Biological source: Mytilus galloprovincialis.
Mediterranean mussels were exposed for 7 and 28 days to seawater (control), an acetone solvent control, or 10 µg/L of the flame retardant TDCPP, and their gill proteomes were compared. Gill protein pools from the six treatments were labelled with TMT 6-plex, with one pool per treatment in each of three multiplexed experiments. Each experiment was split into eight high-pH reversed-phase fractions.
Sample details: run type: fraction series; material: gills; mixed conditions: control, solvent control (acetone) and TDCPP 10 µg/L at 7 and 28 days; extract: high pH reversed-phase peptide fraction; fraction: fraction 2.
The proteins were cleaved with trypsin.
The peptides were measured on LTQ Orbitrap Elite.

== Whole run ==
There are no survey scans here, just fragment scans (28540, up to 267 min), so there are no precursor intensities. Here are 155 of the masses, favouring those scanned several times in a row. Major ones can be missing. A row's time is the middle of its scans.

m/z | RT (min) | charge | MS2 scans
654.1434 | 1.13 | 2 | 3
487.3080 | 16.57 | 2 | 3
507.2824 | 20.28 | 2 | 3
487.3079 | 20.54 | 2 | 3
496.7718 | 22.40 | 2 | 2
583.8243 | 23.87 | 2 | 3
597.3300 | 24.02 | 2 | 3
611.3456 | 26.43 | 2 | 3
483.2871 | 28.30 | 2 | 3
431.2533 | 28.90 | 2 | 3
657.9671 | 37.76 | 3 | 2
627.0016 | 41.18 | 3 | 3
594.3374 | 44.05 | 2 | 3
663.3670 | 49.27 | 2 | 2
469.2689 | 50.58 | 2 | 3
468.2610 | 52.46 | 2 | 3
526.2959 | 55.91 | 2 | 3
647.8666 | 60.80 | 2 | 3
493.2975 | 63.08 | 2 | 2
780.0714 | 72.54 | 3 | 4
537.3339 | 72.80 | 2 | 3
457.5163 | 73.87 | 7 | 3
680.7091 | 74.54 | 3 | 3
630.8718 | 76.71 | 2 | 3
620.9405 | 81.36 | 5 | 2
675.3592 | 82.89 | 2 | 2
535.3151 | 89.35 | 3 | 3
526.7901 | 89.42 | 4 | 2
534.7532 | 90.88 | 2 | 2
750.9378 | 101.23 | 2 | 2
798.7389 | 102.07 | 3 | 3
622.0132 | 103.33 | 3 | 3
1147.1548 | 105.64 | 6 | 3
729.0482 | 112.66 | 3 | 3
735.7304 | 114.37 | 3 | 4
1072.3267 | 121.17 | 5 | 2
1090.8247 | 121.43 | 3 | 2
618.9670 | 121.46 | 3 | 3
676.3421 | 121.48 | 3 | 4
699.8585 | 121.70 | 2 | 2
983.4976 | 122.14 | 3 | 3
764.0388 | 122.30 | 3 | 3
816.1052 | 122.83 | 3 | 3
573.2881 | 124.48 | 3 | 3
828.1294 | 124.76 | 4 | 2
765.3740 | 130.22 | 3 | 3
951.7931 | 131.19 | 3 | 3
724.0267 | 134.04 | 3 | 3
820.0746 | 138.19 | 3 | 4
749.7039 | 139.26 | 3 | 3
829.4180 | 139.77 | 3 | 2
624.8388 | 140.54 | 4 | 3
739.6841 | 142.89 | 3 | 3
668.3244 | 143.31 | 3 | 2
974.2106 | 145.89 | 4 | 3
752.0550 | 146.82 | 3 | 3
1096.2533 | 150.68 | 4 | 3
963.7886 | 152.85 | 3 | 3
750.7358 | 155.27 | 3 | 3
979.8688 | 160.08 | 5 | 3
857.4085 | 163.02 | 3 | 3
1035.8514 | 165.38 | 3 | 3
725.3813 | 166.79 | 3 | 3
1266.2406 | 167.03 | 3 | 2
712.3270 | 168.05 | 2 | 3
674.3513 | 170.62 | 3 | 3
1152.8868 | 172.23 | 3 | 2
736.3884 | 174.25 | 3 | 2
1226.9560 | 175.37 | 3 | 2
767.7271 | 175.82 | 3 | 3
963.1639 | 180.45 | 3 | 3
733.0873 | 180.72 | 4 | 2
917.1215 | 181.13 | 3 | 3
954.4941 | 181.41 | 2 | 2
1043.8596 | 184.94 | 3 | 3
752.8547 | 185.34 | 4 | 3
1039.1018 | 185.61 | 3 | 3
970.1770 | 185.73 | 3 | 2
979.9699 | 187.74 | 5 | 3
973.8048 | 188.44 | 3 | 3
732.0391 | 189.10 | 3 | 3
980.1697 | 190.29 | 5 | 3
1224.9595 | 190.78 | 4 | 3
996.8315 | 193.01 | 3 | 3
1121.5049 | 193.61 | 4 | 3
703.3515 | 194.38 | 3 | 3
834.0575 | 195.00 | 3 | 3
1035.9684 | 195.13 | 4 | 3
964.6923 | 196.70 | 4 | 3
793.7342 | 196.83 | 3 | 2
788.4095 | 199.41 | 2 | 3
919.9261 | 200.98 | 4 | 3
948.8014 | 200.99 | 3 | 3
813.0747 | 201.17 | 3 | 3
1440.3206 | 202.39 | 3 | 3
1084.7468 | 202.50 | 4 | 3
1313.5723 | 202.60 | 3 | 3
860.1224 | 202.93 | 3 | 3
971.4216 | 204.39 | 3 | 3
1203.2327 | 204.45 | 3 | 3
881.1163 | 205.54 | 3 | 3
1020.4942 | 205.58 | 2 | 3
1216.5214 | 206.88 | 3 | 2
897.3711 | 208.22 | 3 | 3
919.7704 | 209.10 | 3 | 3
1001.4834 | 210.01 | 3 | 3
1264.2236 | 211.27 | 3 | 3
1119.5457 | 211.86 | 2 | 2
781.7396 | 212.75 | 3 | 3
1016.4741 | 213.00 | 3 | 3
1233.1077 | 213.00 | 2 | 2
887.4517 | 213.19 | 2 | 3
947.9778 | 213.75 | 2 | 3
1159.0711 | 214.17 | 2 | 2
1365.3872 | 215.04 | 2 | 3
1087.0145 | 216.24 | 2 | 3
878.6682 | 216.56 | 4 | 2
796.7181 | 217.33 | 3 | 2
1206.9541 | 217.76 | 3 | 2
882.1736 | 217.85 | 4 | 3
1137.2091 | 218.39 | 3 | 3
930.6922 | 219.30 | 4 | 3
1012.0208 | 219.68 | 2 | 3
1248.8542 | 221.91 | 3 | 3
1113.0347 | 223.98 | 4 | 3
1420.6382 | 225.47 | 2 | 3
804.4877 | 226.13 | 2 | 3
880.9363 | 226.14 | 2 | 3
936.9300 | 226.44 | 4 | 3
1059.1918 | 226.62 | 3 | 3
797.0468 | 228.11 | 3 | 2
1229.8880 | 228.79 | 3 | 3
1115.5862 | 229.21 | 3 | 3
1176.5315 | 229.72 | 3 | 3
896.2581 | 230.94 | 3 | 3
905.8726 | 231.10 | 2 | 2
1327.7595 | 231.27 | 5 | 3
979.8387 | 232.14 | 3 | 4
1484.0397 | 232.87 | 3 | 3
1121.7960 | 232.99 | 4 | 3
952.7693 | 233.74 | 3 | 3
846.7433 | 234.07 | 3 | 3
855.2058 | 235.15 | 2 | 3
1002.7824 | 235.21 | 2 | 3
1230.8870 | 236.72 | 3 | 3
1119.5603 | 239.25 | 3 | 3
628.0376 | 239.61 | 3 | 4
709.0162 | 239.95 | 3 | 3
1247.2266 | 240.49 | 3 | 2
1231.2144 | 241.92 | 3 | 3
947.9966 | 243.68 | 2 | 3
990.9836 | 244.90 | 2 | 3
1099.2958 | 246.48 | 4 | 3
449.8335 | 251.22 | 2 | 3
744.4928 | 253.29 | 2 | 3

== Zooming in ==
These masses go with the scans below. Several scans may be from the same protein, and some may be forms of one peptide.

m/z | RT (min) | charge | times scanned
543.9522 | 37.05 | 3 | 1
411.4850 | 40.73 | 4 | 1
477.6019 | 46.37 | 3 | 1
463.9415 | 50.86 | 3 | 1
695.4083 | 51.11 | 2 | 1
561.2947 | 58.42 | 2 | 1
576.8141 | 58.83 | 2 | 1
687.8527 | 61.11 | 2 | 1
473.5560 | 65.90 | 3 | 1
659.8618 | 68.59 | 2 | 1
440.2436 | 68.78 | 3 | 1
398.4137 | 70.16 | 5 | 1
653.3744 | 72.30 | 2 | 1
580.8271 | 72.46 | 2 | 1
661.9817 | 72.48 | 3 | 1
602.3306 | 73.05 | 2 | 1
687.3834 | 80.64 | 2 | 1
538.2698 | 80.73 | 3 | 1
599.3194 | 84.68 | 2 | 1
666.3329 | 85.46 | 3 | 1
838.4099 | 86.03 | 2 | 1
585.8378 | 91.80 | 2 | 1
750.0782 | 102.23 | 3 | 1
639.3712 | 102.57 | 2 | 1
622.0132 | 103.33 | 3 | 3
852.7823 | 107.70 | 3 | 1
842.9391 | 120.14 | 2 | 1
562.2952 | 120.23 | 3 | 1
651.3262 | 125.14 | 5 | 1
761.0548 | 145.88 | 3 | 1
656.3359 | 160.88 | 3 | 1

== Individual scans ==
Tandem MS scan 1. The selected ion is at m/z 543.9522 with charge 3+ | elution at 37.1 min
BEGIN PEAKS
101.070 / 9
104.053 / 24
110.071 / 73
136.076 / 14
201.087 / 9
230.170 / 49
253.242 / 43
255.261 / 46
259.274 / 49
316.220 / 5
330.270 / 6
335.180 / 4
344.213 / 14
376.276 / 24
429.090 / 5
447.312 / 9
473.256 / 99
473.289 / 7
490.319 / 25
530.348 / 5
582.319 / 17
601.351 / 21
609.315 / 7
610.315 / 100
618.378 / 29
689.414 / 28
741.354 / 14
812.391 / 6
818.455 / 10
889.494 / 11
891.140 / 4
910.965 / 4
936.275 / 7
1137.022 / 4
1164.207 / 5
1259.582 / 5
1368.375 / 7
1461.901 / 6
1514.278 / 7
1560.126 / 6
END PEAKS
ID: [+229.1629]-NEHMAEAQNK[+229.1629] - secure
Source protein: Calcium/calmodulin-dependent protein kinase type IV (MGAL_10B034650, A0A8B6F0Y2)
Interpreted peaks: imm(Q) at 101.070; imm(M) at 104.053; imm(H) at 110.071; internal-AE at 201.087; tag ion at 230.170; a1 at 316.220; b1 at 344.213; y1 at 376.276; b2 at 473.256; y2-NH3 at 473.289; y2 at 490.319; a3 at 582.319; y3-NH3 at 601.351; b3 at 610.315; y3 at 618.378; y4 at 689.414; b4 at 741.354; b5 at 812.391; y5 at 818.455; y6 at 889.494

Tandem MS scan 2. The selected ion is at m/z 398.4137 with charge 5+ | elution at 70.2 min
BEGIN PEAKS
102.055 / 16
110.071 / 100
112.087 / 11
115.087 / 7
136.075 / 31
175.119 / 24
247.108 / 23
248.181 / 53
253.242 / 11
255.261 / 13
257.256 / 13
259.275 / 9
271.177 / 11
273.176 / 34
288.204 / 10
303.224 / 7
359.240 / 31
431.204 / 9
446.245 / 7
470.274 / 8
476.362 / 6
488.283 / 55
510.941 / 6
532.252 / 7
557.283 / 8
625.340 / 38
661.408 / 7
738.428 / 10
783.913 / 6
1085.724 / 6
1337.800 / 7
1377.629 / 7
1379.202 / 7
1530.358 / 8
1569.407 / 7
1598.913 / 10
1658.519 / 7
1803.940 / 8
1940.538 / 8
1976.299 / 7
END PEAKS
ID: [+229.1629]-QYREETDVIHEALR - probable
Source protein: Rootletin (MGAL_10B030738, A0A8B6DTX0)
Interpreted peaks: imm(E) at 102.055; imm(H) at 110.071; imm(R-NH3) at 112.087; imm(Y) at 136.075; y1 at 175.119; y2-NH3 at 271.177; y2 at 288.204; y3 at 359.240; y4-H2O at 470.274; y4 at 488.283; y5 at 625.340; y6 at 738.428

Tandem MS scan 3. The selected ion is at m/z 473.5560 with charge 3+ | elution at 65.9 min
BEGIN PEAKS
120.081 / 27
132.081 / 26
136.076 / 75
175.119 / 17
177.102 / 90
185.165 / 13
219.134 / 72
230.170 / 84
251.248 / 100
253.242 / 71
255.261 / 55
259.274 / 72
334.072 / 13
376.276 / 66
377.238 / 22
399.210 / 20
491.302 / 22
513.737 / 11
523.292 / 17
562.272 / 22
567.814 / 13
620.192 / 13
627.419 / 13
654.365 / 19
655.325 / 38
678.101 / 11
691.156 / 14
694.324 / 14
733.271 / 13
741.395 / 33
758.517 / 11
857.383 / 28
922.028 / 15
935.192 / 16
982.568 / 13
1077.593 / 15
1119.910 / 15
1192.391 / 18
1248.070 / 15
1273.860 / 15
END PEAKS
ID: [+229.1629]-FYDSDYHSR - favoured
Source protein: Choline dehydrogenase (MGAL_10B064129, A0A8B6G127), if the peptide is right
Interpreted peaks: imm(F) at 120.081; imm(Y) at 136.076; y1 at 175.119; tag ion at 230.170; b1 at 377.238; y3 at 399.210; y4 at 562.272; b3 at 655.325; b5 at 857.383

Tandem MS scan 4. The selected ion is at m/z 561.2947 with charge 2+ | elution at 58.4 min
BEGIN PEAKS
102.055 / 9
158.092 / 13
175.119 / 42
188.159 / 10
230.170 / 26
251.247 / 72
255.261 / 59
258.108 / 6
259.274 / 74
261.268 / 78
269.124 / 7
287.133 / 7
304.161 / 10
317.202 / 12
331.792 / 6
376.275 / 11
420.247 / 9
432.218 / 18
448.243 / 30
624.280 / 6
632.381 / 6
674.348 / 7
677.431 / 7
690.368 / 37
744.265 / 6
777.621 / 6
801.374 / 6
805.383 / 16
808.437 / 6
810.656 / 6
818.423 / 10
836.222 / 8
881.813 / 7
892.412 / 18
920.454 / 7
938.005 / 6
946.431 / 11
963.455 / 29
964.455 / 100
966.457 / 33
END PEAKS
ID: [+229.1629]-SMLEQER - favoured
Source protein: Rootletin (MGAL_10B030738, A0A8B6DTX0), if the peptide is right
Interpreted peaks: imm(E) at 102.055; y1-NH3 at 158.092; y1 at 175.119; tag ion at 230.170; y2-NH3 at 287.133; y2 at 304.161; b1 at 317.202; a2 at 420.247; y3 at 432.218; b2 at 448.243; y5 at 674.348; b4 at 690.368; y6 at 805.383; b5 at 818.423

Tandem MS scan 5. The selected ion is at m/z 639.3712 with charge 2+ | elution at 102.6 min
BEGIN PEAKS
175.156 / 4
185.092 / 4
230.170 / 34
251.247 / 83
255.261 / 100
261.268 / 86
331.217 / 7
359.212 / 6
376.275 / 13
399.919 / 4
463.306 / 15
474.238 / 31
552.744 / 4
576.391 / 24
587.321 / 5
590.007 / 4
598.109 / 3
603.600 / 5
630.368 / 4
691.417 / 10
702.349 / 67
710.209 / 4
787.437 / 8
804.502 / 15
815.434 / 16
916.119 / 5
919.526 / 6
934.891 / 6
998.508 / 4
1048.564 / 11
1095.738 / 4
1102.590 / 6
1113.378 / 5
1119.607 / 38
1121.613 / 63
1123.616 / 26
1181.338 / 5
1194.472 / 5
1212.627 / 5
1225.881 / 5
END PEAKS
ID: [+229.1629]-EDLDLSK[+229.1629] - probable
Source protein: Rootletin (MGAL_10B030738, A0A8B6DTX0)
Interpreted peaks: tag ion at 230.170; a1 at 331.217; b1 at 359.212; y1 at 376.275; y2 at 463.306; b2 at 474.238; y3 at 576.391; b3 at 587.321; precursor-H2O^2 at 630.368; y4 at 691.417; b4 at 702.349; a5 at 787.437; y5 at 804.502; b5 at 815.434; y6 at 919.526

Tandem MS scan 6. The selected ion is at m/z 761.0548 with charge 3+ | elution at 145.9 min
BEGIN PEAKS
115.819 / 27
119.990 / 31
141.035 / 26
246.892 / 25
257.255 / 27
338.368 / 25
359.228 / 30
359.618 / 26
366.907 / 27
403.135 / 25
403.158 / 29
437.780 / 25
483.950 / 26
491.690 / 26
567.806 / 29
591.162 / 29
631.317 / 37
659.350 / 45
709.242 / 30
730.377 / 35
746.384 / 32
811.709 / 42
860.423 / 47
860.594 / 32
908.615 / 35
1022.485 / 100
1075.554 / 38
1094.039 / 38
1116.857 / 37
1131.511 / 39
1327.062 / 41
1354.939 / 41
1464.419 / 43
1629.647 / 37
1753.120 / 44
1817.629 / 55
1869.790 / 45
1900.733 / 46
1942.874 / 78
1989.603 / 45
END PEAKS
ID: ADK[+229.1629]DSLESALYEVQEQAR - probable
Source protein: Rootletin (MGAL_10B030738, A0A8B6DTX0)
Interpreted peaks: y5 at 631.317; b4 at 659.350; y6 at 730.377; b5 at 746.384; y15-H2O^2 at 860.423; y8 at 1022.485; b8 at 1075.554

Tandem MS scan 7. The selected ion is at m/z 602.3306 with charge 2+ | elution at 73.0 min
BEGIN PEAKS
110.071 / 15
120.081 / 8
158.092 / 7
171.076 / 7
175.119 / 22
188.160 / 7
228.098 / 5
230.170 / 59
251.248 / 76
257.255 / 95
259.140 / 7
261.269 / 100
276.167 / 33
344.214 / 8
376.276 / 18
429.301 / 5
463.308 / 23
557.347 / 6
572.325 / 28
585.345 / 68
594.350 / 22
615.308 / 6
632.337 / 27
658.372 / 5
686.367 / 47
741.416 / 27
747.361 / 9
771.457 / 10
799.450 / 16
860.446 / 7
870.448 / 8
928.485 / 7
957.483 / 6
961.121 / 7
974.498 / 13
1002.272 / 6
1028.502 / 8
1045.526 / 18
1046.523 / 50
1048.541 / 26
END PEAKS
ID: [+229.1629]-NIN[+0.9840]NLETR - secure
Source protein: Rootletin (MGAL_10B030738, A0A8B6DTX0)
Interpreted peaks: y1-NH3 at 158.092; y1 at 175.119; tag ion at 230.170; y2-NH3 at 259.140; y2 at 276.167; b1 at 344.214; a2 at 429.301; b3 at 572.325; y5-NH3 at 615.308; y5 at 632.337; a4 at 658.372; b4 at 686.367; y6 at 747.361; a5 at 771.457; b5 at 799.450; y7 at 860.446; b6 at 928.485

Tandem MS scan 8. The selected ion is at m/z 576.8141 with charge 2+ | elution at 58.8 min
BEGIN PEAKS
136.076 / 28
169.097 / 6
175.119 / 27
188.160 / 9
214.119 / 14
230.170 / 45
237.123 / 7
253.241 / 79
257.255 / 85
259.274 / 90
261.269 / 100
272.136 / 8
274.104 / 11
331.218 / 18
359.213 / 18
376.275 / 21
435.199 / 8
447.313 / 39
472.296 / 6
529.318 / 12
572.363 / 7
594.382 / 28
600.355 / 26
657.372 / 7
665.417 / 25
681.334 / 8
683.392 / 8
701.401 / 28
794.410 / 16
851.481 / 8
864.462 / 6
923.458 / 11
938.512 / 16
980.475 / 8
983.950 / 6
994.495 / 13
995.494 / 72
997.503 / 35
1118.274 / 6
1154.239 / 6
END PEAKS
ID: [+229.1629]-EIGATYNR - probable
Source protein: Choline dehydrogenase (MGAL_10B064129, A0A8B6G127)
Interpreted peaks: imm(Y) at 136.076; y1 at 175.119; tag ion at 230.170; y2-NH3 at 272.136; a1 at 331.218; b1 at 359.213; y3-NH3 at 435.199; b2 at 472.296; b3 at 529.318; a4 at 572.363; b4 at 600.355; y6 at 681.334; b5-H2O at 683.392; b5 at 701.401; y7 at 794.410; b6 at 864.462

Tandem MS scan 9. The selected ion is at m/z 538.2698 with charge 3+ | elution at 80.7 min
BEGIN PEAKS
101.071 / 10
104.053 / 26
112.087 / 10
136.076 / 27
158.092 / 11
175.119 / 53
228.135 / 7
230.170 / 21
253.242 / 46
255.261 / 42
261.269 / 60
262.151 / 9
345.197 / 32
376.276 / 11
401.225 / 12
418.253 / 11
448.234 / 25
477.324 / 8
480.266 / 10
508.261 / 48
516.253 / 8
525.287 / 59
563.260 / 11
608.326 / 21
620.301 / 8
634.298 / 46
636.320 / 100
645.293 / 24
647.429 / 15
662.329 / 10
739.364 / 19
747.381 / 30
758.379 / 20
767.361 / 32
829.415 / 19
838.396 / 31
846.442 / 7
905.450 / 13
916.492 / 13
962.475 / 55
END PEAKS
ID: [+229.1629]-DYQMALEDSRR - secure
Source protein: Rootletin (MGAL_10B030738, A0A8B6DTX0)
Interpreted peaks: imm(Q) at 101.071; imm(M) at 104.053; imm(R-NH3) at 112.087; imm(Y) at 136.076; y1-NH3 at 158.092; y1 at 175.119; tag ion at 230.170; b1 at 345.197; y3-NH3 at 401.225; y3 at 418.253; a2 at 480.266; b2 at 508.261; y4-NH3 at 516.253; a3 at 608.326; b3 at 636.320; y5-NH3 at 645.293; a4 at 739.364; y6-NH3 at 758.379; b4 at 767.361; y7-NH3 at 829.415; b5 at 838.396; y7 at 846.442

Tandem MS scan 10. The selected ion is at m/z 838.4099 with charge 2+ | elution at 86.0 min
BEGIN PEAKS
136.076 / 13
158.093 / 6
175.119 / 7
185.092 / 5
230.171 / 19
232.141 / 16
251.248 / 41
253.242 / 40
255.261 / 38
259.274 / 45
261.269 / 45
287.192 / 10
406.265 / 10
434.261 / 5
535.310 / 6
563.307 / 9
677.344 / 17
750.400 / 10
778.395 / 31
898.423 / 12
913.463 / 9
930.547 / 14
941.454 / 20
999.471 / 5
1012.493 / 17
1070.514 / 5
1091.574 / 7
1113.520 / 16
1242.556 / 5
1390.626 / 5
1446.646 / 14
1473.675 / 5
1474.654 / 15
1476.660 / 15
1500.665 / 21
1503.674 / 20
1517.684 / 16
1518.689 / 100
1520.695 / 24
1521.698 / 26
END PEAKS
ID: [+229.1629]-GFENTYATTTEGR - secure
Source protein: Rootletin (MGAL_10B030738, A0A8B6DTX0)
Interpreted peaks: imm(Y) at 136.076; y1-NH3 at 158.093; y1 at 175.119; tag ion at 230.171; y2 at 232.141; b1 at 287.192; a2 at 406.265; b2 at 434.261; a3 at 535.310; b3 at 563.307; b4 at 677.344; a5 at 750.400; b5 at 778.395; y8 at 898.423; a6 at 913.463; b6 at 941.454; y9 at 999.471; b7 at 1012.493; y11 at 1242.556

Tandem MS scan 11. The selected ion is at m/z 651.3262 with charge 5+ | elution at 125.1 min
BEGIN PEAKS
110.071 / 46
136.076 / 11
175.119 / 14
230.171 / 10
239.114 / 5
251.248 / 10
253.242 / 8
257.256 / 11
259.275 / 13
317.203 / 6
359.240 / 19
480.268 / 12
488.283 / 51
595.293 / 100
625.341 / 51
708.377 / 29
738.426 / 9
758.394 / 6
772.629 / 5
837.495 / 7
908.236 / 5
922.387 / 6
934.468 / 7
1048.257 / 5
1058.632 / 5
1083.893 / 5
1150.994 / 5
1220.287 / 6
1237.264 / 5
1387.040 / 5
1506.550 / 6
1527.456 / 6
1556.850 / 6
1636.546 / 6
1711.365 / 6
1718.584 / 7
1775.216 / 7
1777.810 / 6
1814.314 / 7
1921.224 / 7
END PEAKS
Compared with scan 2, the neutral mass is about 1264.56 Da heavier. The peaks in common include that scan's y1, y3, y4, y5 and y6.
ID: [+229.1629]-SYDLPETESSRQYREETDVIHEALR - probable
Source protein: Rootletin (MGAL_10B030738, A0A8B6DTX0)
Interpreted peaks: imm(H) at 110.071; imm(Y) at 136.076; y1 at 175.119; tag ion at 230.171; b1 at 317.203; y3 at 359.240; b2 at 480.268; y4 at 488.283; b3 at 595.293; y5 at 625.341; b4 at 708.377; y6 at 738.426; y7 at 837.495; b6 at 934.468

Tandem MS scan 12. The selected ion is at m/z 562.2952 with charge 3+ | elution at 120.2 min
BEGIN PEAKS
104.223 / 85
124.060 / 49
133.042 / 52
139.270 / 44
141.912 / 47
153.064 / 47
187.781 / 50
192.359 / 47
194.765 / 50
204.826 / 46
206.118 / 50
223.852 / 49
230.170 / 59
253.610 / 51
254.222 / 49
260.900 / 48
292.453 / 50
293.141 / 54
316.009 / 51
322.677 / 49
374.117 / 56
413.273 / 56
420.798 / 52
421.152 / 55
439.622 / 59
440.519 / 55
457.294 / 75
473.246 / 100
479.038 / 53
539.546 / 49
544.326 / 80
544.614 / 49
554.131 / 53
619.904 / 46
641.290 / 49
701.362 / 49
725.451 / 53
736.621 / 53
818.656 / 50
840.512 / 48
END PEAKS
ID: [+229.1629]-NLSPDDIDIPSNR - probable
Source protein: Rootletin (MGAL_10B030738, A0A8B6DTX0)
Interpreted peaks: tag ion at 230.170; b2 at 457.294; y4 at 473.246; b3 at 544.326; y6 at 701.362

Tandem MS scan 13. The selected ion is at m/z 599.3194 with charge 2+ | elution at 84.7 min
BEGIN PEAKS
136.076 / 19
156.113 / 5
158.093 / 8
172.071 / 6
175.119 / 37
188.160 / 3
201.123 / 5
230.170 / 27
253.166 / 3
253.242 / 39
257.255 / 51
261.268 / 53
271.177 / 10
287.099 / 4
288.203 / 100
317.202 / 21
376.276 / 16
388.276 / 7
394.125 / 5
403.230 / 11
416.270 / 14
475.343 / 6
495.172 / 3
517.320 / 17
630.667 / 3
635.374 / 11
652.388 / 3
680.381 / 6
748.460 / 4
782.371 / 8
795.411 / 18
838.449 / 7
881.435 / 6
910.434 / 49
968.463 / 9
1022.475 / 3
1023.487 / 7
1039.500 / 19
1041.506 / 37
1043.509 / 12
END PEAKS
ID: [+229.1629]-SVTYDDLR - secure
Source protein: OCIA domain-containing protein (MGAL_10B036504, A0A8B6FMU0)
Interpreted peaks: imm(Y) at 136.076; y1-NH3 at 158.093; y1 at 175.119; internal-VT at 201.123; tag ion at 230.170; y2-NH3 at 271.177; y2 at 288.203; b1 at 317.202; a2 at 388.276; internal-YDD at 394.125; y3 at 403.230; b2 at 416.270; internal-TYDD at 495.172; b3 at 517.320; a4 at 652.388; b4 at 680.381; y6 at 782.371; b5 at 795.411; y7 at 881.435; b6 at 910.434

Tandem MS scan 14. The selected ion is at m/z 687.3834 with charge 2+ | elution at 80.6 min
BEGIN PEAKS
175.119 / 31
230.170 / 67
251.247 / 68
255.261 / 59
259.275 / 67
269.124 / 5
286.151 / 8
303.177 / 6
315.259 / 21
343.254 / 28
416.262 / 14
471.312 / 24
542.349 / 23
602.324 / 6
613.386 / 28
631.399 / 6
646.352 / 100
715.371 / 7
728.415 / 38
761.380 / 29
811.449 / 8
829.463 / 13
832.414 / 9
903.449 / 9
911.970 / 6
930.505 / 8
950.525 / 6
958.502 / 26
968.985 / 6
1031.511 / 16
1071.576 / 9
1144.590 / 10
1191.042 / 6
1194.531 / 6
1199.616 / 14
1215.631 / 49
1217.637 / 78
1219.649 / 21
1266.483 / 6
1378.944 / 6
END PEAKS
ID: [+229.1629]-LQAAN[+0.9840]TELQR - secure
Source protein: Rootletin (MGAL_10B030738, A0A8B6DTX0)
Interpreted peaks: y1 at 175.119; tag ion at 230.170; y2-NH3 at 286.151; y2 at 303.177; a1 at 315.259; b1 at 343.254; y3 at 416.262; b2 at 471.312; b3 at 542.349; b4 at 613.386; y5 at 646.352; b5 at 728.415; y6 at 761.380; b6-H2O at 811.449; b6 at 829.463; y7 at 832.414; y8 at 903.449; a7 at 930.505; b7 at 958.502; y9 at 1031.511

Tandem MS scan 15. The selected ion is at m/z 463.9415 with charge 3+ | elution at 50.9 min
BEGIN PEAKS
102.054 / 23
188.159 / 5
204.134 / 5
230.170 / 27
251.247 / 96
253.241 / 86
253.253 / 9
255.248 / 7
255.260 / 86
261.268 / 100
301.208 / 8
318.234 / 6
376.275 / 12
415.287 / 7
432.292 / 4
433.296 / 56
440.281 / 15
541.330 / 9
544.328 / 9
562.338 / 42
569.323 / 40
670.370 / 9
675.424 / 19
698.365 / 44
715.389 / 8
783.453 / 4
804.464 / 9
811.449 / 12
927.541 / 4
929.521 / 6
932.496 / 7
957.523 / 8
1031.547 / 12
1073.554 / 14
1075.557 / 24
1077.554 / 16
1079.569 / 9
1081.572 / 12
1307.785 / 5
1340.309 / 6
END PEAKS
ID: [+229.1629]-AREELEGK[+229.1629] - secure
Source protein: Rootletin (MGAL_10B030738, A0A8B6DTX0)
Interpreted peaks: imm(E) at 102.054; tag ion at 230.170; b1 at 301.208; y1 at 376.275; y2-H2O at 415.287; y2 at 433.296; b2-NH3 at 440.281; y3-H2O at 544.328; y3 at 562.338; b3-NH3 at 569.323; y4 at 675.424; b4-NH3 at 698.365; b4 at 715.389; y5 at 804.464; b5-NH3 at 811.449; a6 at 929.521; b6 at 957.523

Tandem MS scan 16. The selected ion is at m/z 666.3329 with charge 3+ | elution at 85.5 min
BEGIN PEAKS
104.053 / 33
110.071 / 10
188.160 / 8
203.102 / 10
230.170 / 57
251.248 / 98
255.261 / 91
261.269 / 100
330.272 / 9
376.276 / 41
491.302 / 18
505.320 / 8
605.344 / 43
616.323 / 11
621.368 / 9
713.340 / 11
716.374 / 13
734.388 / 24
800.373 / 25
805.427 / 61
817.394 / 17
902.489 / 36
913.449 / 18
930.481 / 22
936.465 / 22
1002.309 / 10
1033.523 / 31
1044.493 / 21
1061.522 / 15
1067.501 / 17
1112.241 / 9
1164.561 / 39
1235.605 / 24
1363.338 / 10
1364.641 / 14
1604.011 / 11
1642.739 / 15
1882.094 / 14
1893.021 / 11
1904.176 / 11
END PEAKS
ID: [+229.1629]-DRDNSLMMAENDK[+229.1629] - secure
Source protein: Rootletin (MGAL_10B030738, A0A8B6DTX0)
Interpreted peaks: imm(M) at 104.053; tag ion at 230.170; y1 at 376.276; y2 at 491.302; y3 at 605.344; b3 at 616.323; b4-NH3 at 713.340; y4-H2O at 716.374; y4 at 734.388; b5-NH3 at 800.373; y5 at 805.427; b5 at 817.394; a6 at 902.489; b6-NH3 at 913.449; b6 at 930.481; y6 at 936.465; a7 at 1033.523; b7-NH3 at 1044.493; b7 at 1061.522; y7 at 1067.501; y10-NH3 at 1364.641

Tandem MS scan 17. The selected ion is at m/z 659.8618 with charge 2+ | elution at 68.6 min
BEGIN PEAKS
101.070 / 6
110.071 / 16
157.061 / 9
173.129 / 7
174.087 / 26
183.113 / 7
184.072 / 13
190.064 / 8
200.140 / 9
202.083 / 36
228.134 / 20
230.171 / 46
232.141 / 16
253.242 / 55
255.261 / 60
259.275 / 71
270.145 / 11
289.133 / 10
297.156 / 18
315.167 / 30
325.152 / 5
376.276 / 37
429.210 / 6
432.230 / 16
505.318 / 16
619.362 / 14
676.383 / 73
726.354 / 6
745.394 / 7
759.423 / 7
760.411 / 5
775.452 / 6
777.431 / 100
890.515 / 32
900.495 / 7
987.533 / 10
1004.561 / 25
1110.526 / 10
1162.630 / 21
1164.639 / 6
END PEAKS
ID: NSLNLTGNEK[+229.1629] - secure
Source protein: Rootletin (MGAL_10B030738, A0A8B6DTX0)
Interpreted peaks: a2 at 174.087; b2-H2O at 184.072; internal-LN-CO at 200.140; b2 at 202.083; internal-LN at 228.134; tag ion at 230.171; b3-H2O at 297.156; b3 at 315.167; y1 at 376.276; b4 at 429.210; y2 at 505.318; y3 at 619.362; y4 at 676.383; y5-H2O at 759.423; y5-NH3 at 760.411; y5 at 777.431; y6 at 890.515; y7-NH3 at 987.533; y7 at 1004.561

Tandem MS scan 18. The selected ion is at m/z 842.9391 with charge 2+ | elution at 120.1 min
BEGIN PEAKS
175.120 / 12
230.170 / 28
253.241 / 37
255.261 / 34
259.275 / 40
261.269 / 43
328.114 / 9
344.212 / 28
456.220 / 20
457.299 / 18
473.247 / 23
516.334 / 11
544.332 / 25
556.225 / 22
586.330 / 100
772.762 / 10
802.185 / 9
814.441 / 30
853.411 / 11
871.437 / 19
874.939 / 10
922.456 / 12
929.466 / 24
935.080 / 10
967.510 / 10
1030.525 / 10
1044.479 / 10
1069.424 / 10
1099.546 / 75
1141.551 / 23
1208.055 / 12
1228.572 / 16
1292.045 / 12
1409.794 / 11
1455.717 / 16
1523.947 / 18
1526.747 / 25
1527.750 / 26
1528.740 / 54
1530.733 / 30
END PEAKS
Same neutral mass as scan 12, at another charge and at about the same time. Recurring here: scan 12's b2, b3 and y4.
ID: [+229.1629]-NLSPDDIDIPSNR - secure
Source protein: Rootletin (MGAL_10B030738, A0A8B6DTX0)
Interpreted peaks: y1 at 175.120; tag ion at 230.170; internal-PDD at 328.114; b1 at 344.212; y4-NH3 at 456.220; b2 at 457.299; y4 at 473.247; a3 at 516.334; b3 at 544.332; internal-PDDID at 556.225; y5 at 586.330; y7 at 814.441; b6 at 871.437; y8 at 929.466; y9 at 1044.479; b8 at 1099.546; y10 at 1141.551; y11 at 1228.572

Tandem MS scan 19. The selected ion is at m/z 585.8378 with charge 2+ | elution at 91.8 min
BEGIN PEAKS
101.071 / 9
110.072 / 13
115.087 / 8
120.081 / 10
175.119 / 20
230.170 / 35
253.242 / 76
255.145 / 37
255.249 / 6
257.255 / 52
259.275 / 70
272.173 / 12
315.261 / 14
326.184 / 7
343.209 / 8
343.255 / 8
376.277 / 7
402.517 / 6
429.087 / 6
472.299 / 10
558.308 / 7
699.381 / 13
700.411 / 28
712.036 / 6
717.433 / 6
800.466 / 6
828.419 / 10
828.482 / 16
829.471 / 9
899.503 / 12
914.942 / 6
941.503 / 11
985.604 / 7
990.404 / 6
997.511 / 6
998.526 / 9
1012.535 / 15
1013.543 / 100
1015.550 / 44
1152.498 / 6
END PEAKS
ID: [+229.1629]-IEDIQAPR - probable
Source protein: Choline dehydrogenase (MGAL_10B064129, A0A8B6G127)
Interpreted peaks: imm(Q) at 101.071; y1 at 175.119; tag ion at 230.170; y2-NH3 at 255.145; y2 at 272.173; a1 at 315.261; y3-NH3 at 326.184; y3 at 343.209; b1 at 343.255; b2 at 472.299; y6 at 699.381; b4 at 700.411; y7 at 828.419; b5 at 828.482; b6 at 899.503

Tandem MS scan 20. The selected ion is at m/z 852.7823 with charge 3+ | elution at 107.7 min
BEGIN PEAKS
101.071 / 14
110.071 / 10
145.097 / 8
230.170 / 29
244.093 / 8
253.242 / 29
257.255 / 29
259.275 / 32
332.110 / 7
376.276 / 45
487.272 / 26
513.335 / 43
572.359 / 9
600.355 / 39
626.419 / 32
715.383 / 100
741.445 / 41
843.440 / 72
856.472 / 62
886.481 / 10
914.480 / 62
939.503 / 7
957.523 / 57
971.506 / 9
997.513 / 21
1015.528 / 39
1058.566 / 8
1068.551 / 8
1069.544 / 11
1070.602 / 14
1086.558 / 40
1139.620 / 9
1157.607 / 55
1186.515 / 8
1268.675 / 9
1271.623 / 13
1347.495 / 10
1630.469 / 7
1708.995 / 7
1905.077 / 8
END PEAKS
ID: [+229.1629]-EQLDQATAANQSLTN[+0.9840]DIHK[+229.1629] - secure
Source protein: Rootletin (MGAL_10B030738, A0A8B6DTX0)
Interpreted peaks: imm(Q) at 101.071; imm(H) at 110.071; tag ion at 230.170; internal-DQ at 244.093; internal-TN[+0.9840]D at 332.110; y1 at 376.276; b2 at 487.272; y2 at 513.335; a3 at 572.359; b3 at 600.355; y3 at 626.419; b4 at 715.383; y4 at 741.445; b5 at 843.440; y5 at 856.472; a6 at 886.481; b6 at 914.480; y6-H2O at 939.503; y6 at 957.523; b7-H2O at 997.513; b7 at 1015.528; a8 at 1058.566; b8-H2O at 1068.551; b8-NH3 at 1069.544; y7 at 1070.602; b8 at 1086.558; y8-H2O at 1139.620; b9 at 1157.607; y9-NH3 at 1268.675

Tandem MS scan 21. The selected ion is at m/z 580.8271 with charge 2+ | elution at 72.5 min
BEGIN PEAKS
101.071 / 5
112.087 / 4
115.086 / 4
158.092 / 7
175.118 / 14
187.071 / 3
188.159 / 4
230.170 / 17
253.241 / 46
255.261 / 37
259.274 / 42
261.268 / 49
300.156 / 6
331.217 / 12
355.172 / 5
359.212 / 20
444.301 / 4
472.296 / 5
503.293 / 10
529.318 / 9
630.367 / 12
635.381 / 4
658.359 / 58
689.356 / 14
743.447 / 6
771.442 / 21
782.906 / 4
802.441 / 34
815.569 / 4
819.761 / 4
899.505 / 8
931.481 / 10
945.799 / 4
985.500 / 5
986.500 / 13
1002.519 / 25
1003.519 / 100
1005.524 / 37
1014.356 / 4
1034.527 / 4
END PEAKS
ID: [+229.1629]-EIGELQSR - secure
Source protein: Rootletin (MGAL_10B030738, A0A8B6DTX0)
Interpreted peaks: imm(Q) at 101.071; imm(R-NH3) at 112.087; y1-NH3 at 158.092; y1 at 175.118; tag ion at 230.170; internal-IGE at 300.156; a1 at 331.217; b1 at 359.212; a2 at 444.301; b2 at 472.296; y4 at 503.293; b3 at 529.318; a4 at 630.367; b4 at 658.359; y6 at 689.356; a5 at 743.447; b5 at 771.442; y7 at 802.441; b6 at 899.505

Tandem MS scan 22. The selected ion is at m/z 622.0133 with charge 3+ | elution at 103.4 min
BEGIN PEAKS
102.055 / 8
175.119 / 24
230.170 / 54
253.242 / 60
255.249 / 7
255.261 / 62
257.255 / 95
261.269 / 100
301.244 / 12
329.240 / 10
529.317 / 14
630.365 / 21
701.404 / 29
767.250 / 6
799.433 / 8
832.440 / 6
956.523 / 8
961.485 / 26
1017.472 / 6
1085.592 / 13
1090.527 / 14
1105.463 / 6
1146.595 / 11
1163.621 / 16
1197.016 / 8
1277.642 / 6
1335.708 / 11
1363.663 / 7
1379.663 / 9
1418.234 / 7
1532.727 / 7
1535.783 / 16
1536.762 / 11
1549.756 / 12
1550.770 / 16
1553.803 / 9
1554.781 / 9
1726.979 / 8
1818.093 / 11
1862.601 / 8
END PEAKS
ID: [+229.1629]-VAETAMEEEIK[+229.1629]R - secure
Source protein: ATP-binding cassette, sub-family E, member 1 (MGAL_10B079563, A0A8B6BLR4)
Interpreted peaks: imm(E) at 102.055; y1 at 175.119; tag ion at 230.170; a1 at 301.244; b1 at 329.240; b3 at 529.317; b4 at 630.365; b5 at 701.404; b6 at 832.440; b7 at 961.485; b8 at 1090.527; y7-NH3 at 1146.595; y7 at 1163.621; y9 at 1335.708; y11 at 1535.783

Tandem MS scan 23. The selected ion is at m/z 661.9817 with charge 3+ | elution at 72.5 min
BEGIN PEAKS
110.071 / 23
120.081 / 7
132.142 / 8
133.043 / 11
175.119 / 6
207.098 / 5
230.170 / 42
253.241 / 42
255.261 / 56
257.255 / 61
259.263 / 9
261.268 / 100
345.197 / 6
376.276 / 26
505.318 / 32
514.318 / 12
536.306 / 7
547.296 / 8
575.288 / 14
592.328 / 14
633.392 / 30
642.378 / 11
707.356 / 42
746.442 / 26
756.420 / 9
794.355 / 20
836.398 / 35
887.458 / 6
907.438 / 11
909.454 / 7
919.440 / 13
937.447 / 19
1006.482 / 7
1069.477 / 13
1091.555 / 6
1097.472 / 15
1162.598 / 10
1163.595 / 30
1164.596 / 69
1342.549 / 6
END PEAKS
ID: [+229.1629]-SQFDETC[+57.0215]MNHEK[+229.1629] - secure
Source protein: Rootletin (MGAL_10B030738, A0A8B6DTX0)
Interpreted peaks: imm(H) at 110.071; imm(F) at 120.081; imm(C(cam)) at 133.043; tag ion at 230.170; y1 at 376.276; y2 at 505.318; b3 at 592.328; y3 at 642.378; b4 at 707.356; y4 at 756.420; b5 at 836.398; y5 at 887.458; a6 at 909.454; b6-H2O at 919.440; b6 at 937.447; a7 at 1069.477; b7 at 1097.472; b9 at 1342.549

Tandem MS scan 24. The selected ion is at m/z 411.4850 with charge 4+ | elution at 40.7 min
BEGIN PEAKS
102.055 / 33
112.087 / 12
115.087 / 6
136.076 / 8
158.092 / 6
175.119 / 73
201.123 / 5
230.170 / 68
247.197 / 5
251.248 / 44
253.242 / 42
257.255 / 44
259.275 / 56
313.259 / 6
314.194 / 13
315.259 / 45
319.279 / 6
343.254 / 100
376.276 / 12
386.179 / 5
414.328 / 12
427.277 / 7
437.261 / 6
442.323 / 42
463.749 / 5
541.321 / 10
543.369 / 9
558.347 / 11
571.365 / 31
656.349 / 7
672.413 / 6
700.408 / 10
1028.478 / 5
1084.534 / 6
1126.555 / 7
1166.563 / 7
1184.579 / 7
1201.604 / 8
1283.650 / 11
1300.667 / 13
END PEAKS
ID: [+229.1629]-LVEENRDNIRR - secure
Source protein: Rootletin (MGAL_10B030738, A0A8B6DTX0)
Interpreted peaks: imm(E) at 102.055; imm(R-NH3) at 112.087; y1-NH3 at 158.092; y1 at 175.119; tag ion at 230.170; y2-NH3 at 314.194; a1 at 315.259; b1 at 343.254; internal-NRD at 386.179; a2 at 414.328; y3-NH3 at 427.277; b2 at 442.323; y7-NH3^2 at 463.749; y4-NH3 at 541.321; a3 at 543.369; y4 at 558.347; b3 at 571.365; y5-NH3 at 656.349; a4 at 672.413; b4 at 700.408; y9-NH3 at 1184.579; y9 at 1201.604; y10-NH3 at 1283.650; y10 at 1300.667

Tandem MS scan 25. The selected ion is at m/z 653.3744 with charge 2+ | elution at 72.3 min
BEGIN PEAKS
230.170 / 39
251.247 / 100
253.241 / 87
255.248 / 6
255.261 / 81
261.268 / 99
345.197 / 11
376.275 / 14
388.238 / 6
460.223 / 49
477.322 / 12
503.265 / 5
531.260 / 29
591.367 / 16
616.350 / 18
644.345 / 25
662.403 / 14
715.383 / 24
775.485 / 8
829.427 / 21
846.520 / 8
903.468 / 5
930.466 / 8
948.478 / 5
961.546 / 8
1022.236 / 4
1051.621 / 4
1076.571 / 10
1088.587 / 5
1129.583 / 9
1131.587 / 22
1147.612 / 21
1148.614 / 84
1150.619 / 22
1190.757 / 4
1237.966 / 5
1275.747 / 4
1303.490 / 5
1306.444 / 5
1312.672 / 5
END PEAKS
ID: [+229.1629]-DDALANTK[+229.1629] - secure
Source protein: Rootletin (MGAL_10B030738, A0A8B6DTX0)
Interpreted peaks: tag ion at 230.170; b1 at 345.197; y1 at 376.275; b2 at 460.223; y2 at 477.322; a3 at 503.265; b3 at 531.260; y3 at 591.367; a4 at 616.350; b4 at 644.345; y4 at 662.403; b5 at 715.383; y5 at 775.485; b6 at 829.427; y6 at 846.520; b7 at 930.466; y7 at 961.546

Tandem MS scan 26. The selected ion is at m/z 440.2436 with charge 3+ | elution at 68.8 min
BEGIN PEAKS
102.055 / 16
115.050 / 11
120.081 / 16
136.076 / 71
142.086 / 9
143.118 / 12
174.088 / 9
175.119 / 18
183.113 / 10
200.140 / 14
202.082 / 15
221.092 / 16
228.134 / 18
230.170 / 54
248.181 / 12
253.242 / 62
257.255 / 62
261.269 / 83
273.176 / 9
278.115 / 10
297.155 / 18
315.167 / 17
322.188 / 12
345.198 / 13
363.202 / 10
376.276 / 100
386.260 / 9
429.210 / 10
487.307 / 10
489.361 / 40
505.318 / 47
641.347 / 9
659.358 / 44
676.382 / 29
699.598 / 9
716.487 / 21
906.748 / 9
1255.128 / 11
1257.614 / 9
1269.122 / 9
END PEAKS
Same neutral mass as scan 17, in a different charge state and at about the same time. Shared peaks include that scan's b2, b3, b4, y1, y2 and y4.
ID: NSLNLTGNEK[+229.1629] - secure
Source protein: Rootletin (MGAL_10B030738, A0A8B6DTX0)
Interpreted peaks: imm(E) at 102.055; a2 at 174.088; b2 at 202.082; tag ion at 230.170; b3-H2O at 297.155; b3 at 315.167; y1 at 376.276; b4 at 429.210; y2-H2O at 487.307; y2 at 505.318; y4-NH3 at 659.358; y4 at 676.382

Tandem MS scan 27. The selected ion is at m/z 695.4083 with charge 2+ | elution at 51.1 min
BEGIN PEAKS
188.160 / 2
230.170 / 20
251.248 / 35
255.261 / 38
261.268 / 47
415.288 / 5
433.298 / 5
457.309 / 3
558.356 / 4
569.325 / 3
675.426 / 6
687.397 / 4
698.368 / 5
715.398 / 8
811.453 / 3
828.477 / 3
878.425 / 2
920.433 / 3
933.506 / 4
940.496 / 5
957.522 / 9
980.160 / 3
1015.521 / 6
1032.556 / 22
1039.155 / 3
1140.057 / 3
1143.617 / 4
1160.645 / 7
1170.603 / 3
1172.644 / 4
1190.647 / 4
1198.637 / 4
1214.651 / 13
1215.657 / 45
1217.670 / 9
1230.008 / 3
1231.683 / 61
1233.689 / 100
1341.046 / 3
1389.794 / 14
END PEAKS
The same neutral mass as scan 15, at another charge and at about the same time. Shared peaks include that scan's b4, b6, y2 and y4.
ID: [+229.1629]-AREELEGK[+229.1629] - probable
Source protein: Rootletin (MGAL_10B030738, A0A8B6DTX0)
Interpreted peaks: tag ion at 230.170; y2-H2O at 415.288; y2 at 433.298; b2 at 457.309; a3 at 558.356; b3-NH3 at 569.325; y4 at 675.426; a4 at 687.397; b4-NH3 at 698.368; b4 at 715.398; b5-NH3 at 811.453; b5 at 828.477; y6 at 933.506; b6-NH3 at 940.496; b6 at 957.522

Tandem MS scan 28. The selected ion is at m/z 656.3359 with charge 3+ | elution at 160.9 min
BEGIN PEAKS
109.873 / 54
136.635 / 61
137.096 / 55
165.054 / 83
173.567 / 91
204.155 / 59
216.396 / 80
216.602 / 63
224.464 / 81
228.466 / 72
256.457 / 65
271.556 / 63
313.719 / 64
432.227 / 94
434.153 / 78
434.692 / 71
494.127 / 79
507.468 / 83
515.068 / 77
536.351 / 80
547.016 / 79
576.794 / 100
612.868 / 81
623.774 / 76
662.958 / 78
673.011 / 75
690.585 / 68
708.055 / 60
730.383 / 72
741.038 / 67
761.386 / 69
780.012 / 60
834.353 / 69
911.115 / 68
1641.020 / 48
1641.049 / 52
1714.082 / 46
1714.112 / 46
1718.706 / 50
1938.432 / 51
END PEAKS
ID: [+229.1629]-DSLESALYEVQEQAR - uncertain
Source protein: Rootletin (MGAL_10B030738, A0A8B6DTX0), if the peptide is right
Interpreted peaks: b2 at 432.227; y6 at 730.383; b5 at 761.386

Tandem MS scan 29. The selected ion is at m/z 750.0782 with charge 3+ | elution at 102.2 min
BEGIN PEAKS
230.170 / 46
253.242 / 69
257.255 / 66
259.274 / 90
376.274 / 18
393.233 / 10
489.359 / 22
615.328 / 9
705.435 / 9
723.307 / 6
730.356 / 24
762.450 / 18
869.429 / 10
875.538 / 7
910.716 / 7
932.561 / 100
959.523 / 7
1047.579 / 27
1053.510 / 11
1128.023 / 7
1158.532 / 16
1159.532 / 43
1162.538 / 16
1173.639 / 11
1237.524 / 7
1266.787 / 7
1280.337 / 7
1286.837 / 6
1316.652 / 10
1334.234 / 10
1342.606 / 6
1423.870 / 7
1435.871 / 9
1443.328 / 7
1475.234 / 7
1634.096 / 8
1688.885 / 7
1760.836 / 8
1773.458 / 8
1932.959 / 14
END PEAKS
ID: [+229.1629]-QEQDRTTIN[+0.9840]GLGSELK[+229.1629] - probable
Source protein: Rootletin (MGAL_10B030738, A0A8B6DTX0)
Interpreted peaks: tag ion at 230.170; y1 at 376.274; y2 at 489.359; b3 at 615.328; y4 at 705.435; b4 at 730.356; y5 at 762.450; b5-NH3 at 869.429; y6 at 875.538; y7 at 932.561; y8 at 1047.579; b9 at 1316.652

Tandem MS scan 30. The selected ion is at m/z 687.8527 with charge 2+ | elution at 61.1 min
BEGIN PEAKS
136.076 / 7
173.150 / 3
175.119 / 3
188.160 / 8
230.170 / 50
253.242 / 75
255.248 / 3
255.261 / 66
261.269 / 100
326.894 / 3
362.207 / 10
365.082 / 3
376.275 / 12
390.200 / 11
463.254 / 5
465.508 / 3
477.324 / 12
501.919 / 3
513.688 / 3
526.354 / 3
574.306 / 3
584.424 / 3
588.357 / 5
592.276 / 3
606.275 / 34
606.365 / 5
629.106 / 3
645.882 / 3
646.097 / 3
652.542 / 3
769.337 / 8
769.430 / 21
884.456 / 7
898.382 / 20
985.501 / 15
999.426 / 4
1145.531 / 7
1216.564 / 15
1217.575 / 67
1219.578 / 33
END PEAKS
ID: [+229.1629]-C[+57.0215]TDYETK[+229.1629] - secure
Source protein: Rootletin (MGAL_10B030738, A0A8B6DTX0)
Interpreted peaks: imm(Y) at 136.076; tag ion at 230.170; a1 at 362.207; y1 at 376.275; b1 at 390.200; a2 at 463.254; y2 at 477.324; y3-H2O at 588.357; b3 at 606.275; y3 at 606.365; b4 at 769.337; y4 at 769.430; y5 at 884.456; b5 at 898.382; y6 at 985.501; b6 at 999.426

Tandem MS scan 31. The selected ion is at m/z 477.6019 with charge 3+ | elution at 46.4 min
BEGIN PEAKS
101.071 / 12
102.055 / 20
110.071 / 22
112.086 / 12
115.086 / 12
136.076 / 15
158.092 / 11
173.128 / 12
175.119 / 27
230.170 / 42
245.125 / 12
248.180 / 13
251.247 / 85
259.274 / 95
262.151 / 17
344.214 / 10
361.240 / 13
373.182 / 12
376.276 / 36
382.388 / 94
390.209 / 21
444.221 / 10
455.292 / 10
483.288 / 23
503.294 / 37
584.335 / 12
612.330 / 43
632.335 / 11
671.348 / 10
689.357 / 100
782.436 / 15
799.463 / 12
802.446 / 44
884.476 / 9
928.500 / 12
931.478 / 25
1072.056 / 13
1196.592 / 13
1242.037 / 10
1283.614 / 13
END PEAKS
Compared with scan 21, this peptide measures about 270.14 Da heavier. The peaks in common include that scan's y1, y4, y6 and y7. Moved by the same mass: that scan's b3 to 799.463 (b5 here), b4 to 928.500 (b6 here).
ID: [+229.1629]-NREIGELQSR - secure
Source protein: Rootletin (MGAL_10B030738, A0A8B6DTX0)
Interpreted peaks: imm(Q) at 101.071; imm(E) at 102.055; imm(R-NH3) at 112.086; y1-NH3 at 158.092; y1 at 175.119; tag ion at 230.170; y2-NH3 at 245.125; y2 at 262.151; b1 at 344.214; y3-NH3 at 373.182; y3 at 390.209; b2-NH3 at 483.288; y4 at 503.294; b3-NH3 at 612.330; y5 at 632.335; y6-H2O at 671.348; y6 at 689.357; b5-NH3 at 782.436; b5 at 799.463; y7 at 802.446; b6 at 928.500; y8 at 931.478

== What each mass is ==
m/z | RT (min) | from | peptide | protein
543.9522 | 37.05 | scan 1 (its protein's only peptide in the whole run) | [+229.1629]-NEHMAEAQNK[+229.1629] | Calcium/calmodulin-dependent protein kinase type IV (A0A8B6F0Y2) (rests on one peptide)
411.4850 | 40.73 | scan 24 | [+229.1629]-LVEENRDNIRR | Rootletin (A0A8B6DTX0)
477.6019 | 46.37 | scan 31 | [+229.1629]-NREIGELQSR | Rootletin (A0A8B6DTX0)
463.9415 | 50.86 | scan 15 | [+229.1629]-AREELEGK[+229.1629] | Rootletin (A0A8B6DTX0)
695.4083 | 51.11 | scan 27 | [+229.1629]-AREELEGK[+229.1629] | Rootletin (A0A8B6DTX0)
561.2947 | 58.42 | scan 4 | [+229.1629]-SMLEQER (uncertain) | Rootletin (A0A8B6DTX0), if the peptide is right
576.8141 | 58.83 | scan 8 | [+229.1629]-EIGATYNR | Choline dehydrogenase (A0A8B6G127)
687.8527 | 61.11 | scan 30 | [+229.1629]-C[+57.0215]TDYETK[+229.1629] | Rootletin (A0A8B6DTX0)
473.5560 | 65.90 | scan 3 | [+229.1629]-FYDSDYHSR (uncertain) | Choline dehydrogenase (A0A8B6G127), if the peptide is right
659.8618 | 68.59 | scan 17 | NSLNLTGNEK[+229.1629] | Rootletin (A0A8B6DTX0)
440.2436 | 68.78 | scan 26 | NSLNLTGNEK[+229.1629] | Rootletin (A0A8B6DTX0)
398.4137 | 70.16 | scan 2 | [+229.1629]-QYREETDVIHEALR | Rootletin (A0A8B6DTX0)
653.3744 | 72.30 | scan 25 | [+229.1629]-DDALANTK[+229.1629] | Rootletin (A0A8B6DTX0)
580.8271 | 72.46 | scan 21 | [+229.1629]-EIGELQSR | Rootletin (A0A8B6DTX0)
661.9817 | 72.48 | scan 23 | [+229.1629]-SQFDETC[+57.0215]MNHEK[+229.1629] | Rootletin (A0A8B6DTX0)
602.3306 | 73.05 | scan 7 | [+229.1629]-NIN[+0.9840]NLETR | Rootletin (A0A8B6DTX0)
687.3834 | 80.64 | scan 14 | [+229.1629]-LQAAN[+0.9840]TELQR | Rootletin (A0A8B6DTX0)
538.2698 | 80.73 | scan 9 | [+229.1629]-DYQMALEDSRR | Rootletin (A0A8B6DTX0)
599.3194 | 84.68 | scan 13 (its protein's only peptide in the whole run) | [+229.1629]-SVTYDDLR | OCIA domain-containing protein (A0A8B6FMU0) (rests on one peptide)
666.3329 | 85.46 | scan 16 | [+229.1629]-DRDNSLMMAENDK[+229.1629] | Rootletin (A0A8B6DTX0)
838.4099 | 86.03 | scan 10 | [+229.1629]-GFENTYATTTEGR | Rootletin (A0A8B6DTX0)
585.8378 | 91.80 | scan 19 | [+229.1629]-IEDIQAPR | Choline dehydrogenase (A0A8B6G127)
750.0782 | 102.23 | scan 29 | [+229.1629]-QEQDRTTIN[+0.9840]GLGSELK[+229.1629] | Rootletin (A0A8B6DTX0)
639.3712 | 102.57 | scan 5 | [+229.1629]-EDLDLSK[+229.1629] | Rootletin (A0A8B6DTX0)
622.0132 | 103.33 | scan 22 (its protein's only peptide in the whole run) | [+229.1629]-VAETAMEEEIK[+229.1629]R | ATP-binding cassette, sub-family E, member 1 (A0A8B6BLR4) (rests on one peptide)
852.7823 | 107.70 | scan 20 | [+229.1629]-EQLDQATAANQSLTN[+0.9840]DIHK[+229.1629] | Rootletin (A0A8B6DTX0)
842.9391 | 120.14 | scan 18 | [+229.1629]-NLSPDDIDIPSNR | Rootletin (A0A8B6DTX0)
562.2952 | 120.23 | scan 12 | [+229.1629]-NLSPDDIDIPSNR | Rootletin (A0A8B6DTX0)
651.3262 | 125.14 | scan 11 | [+229.1629]-SYDLPETESSRQYREETDVIHEALR | Rootletin (A0A8B6DTX0)
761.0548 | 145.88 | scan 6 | ADK[+229.1629]DSLESALYEVQEQAR | Rootletin (A0A8B6DTX0)
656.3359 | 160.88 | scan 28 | [+229.1629]-DSLESALYEVQEQAR (only a guess) | Rootletin (A0A8B6DTX0), if the peptide is right

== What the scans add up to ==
- Scans 2, 5, 6, 7, 9, 10, 11, 12, 14, 15, 16, 17, 18, 20, 21, 23, 24, 25, 26, 27, 29, 30 and 31: 20 peptides of Rootletin (MGAL_10B030738, A0A8B6DTX0). These scans cover residues 83-95, 211-217, 279-297, 305-312, 413-422, 461-468, 474-498, 614-620, 635-644, 668-677, 943-960, 1087-1099, 1142-1157, 1161-1172, 1204-1214, 1404-1414, 1514-1526 and 1586-1593 of its 1630 residues. Scans 4 and 28 may belong here too.
- Scans 8 and 19: 2 peptides of Choline dehydrogenase (MGAL_10B064129, A0A8B6G127). These scans cover residues 163-170 and 494-501 of its 719 residues. Scan 3 may belong here too.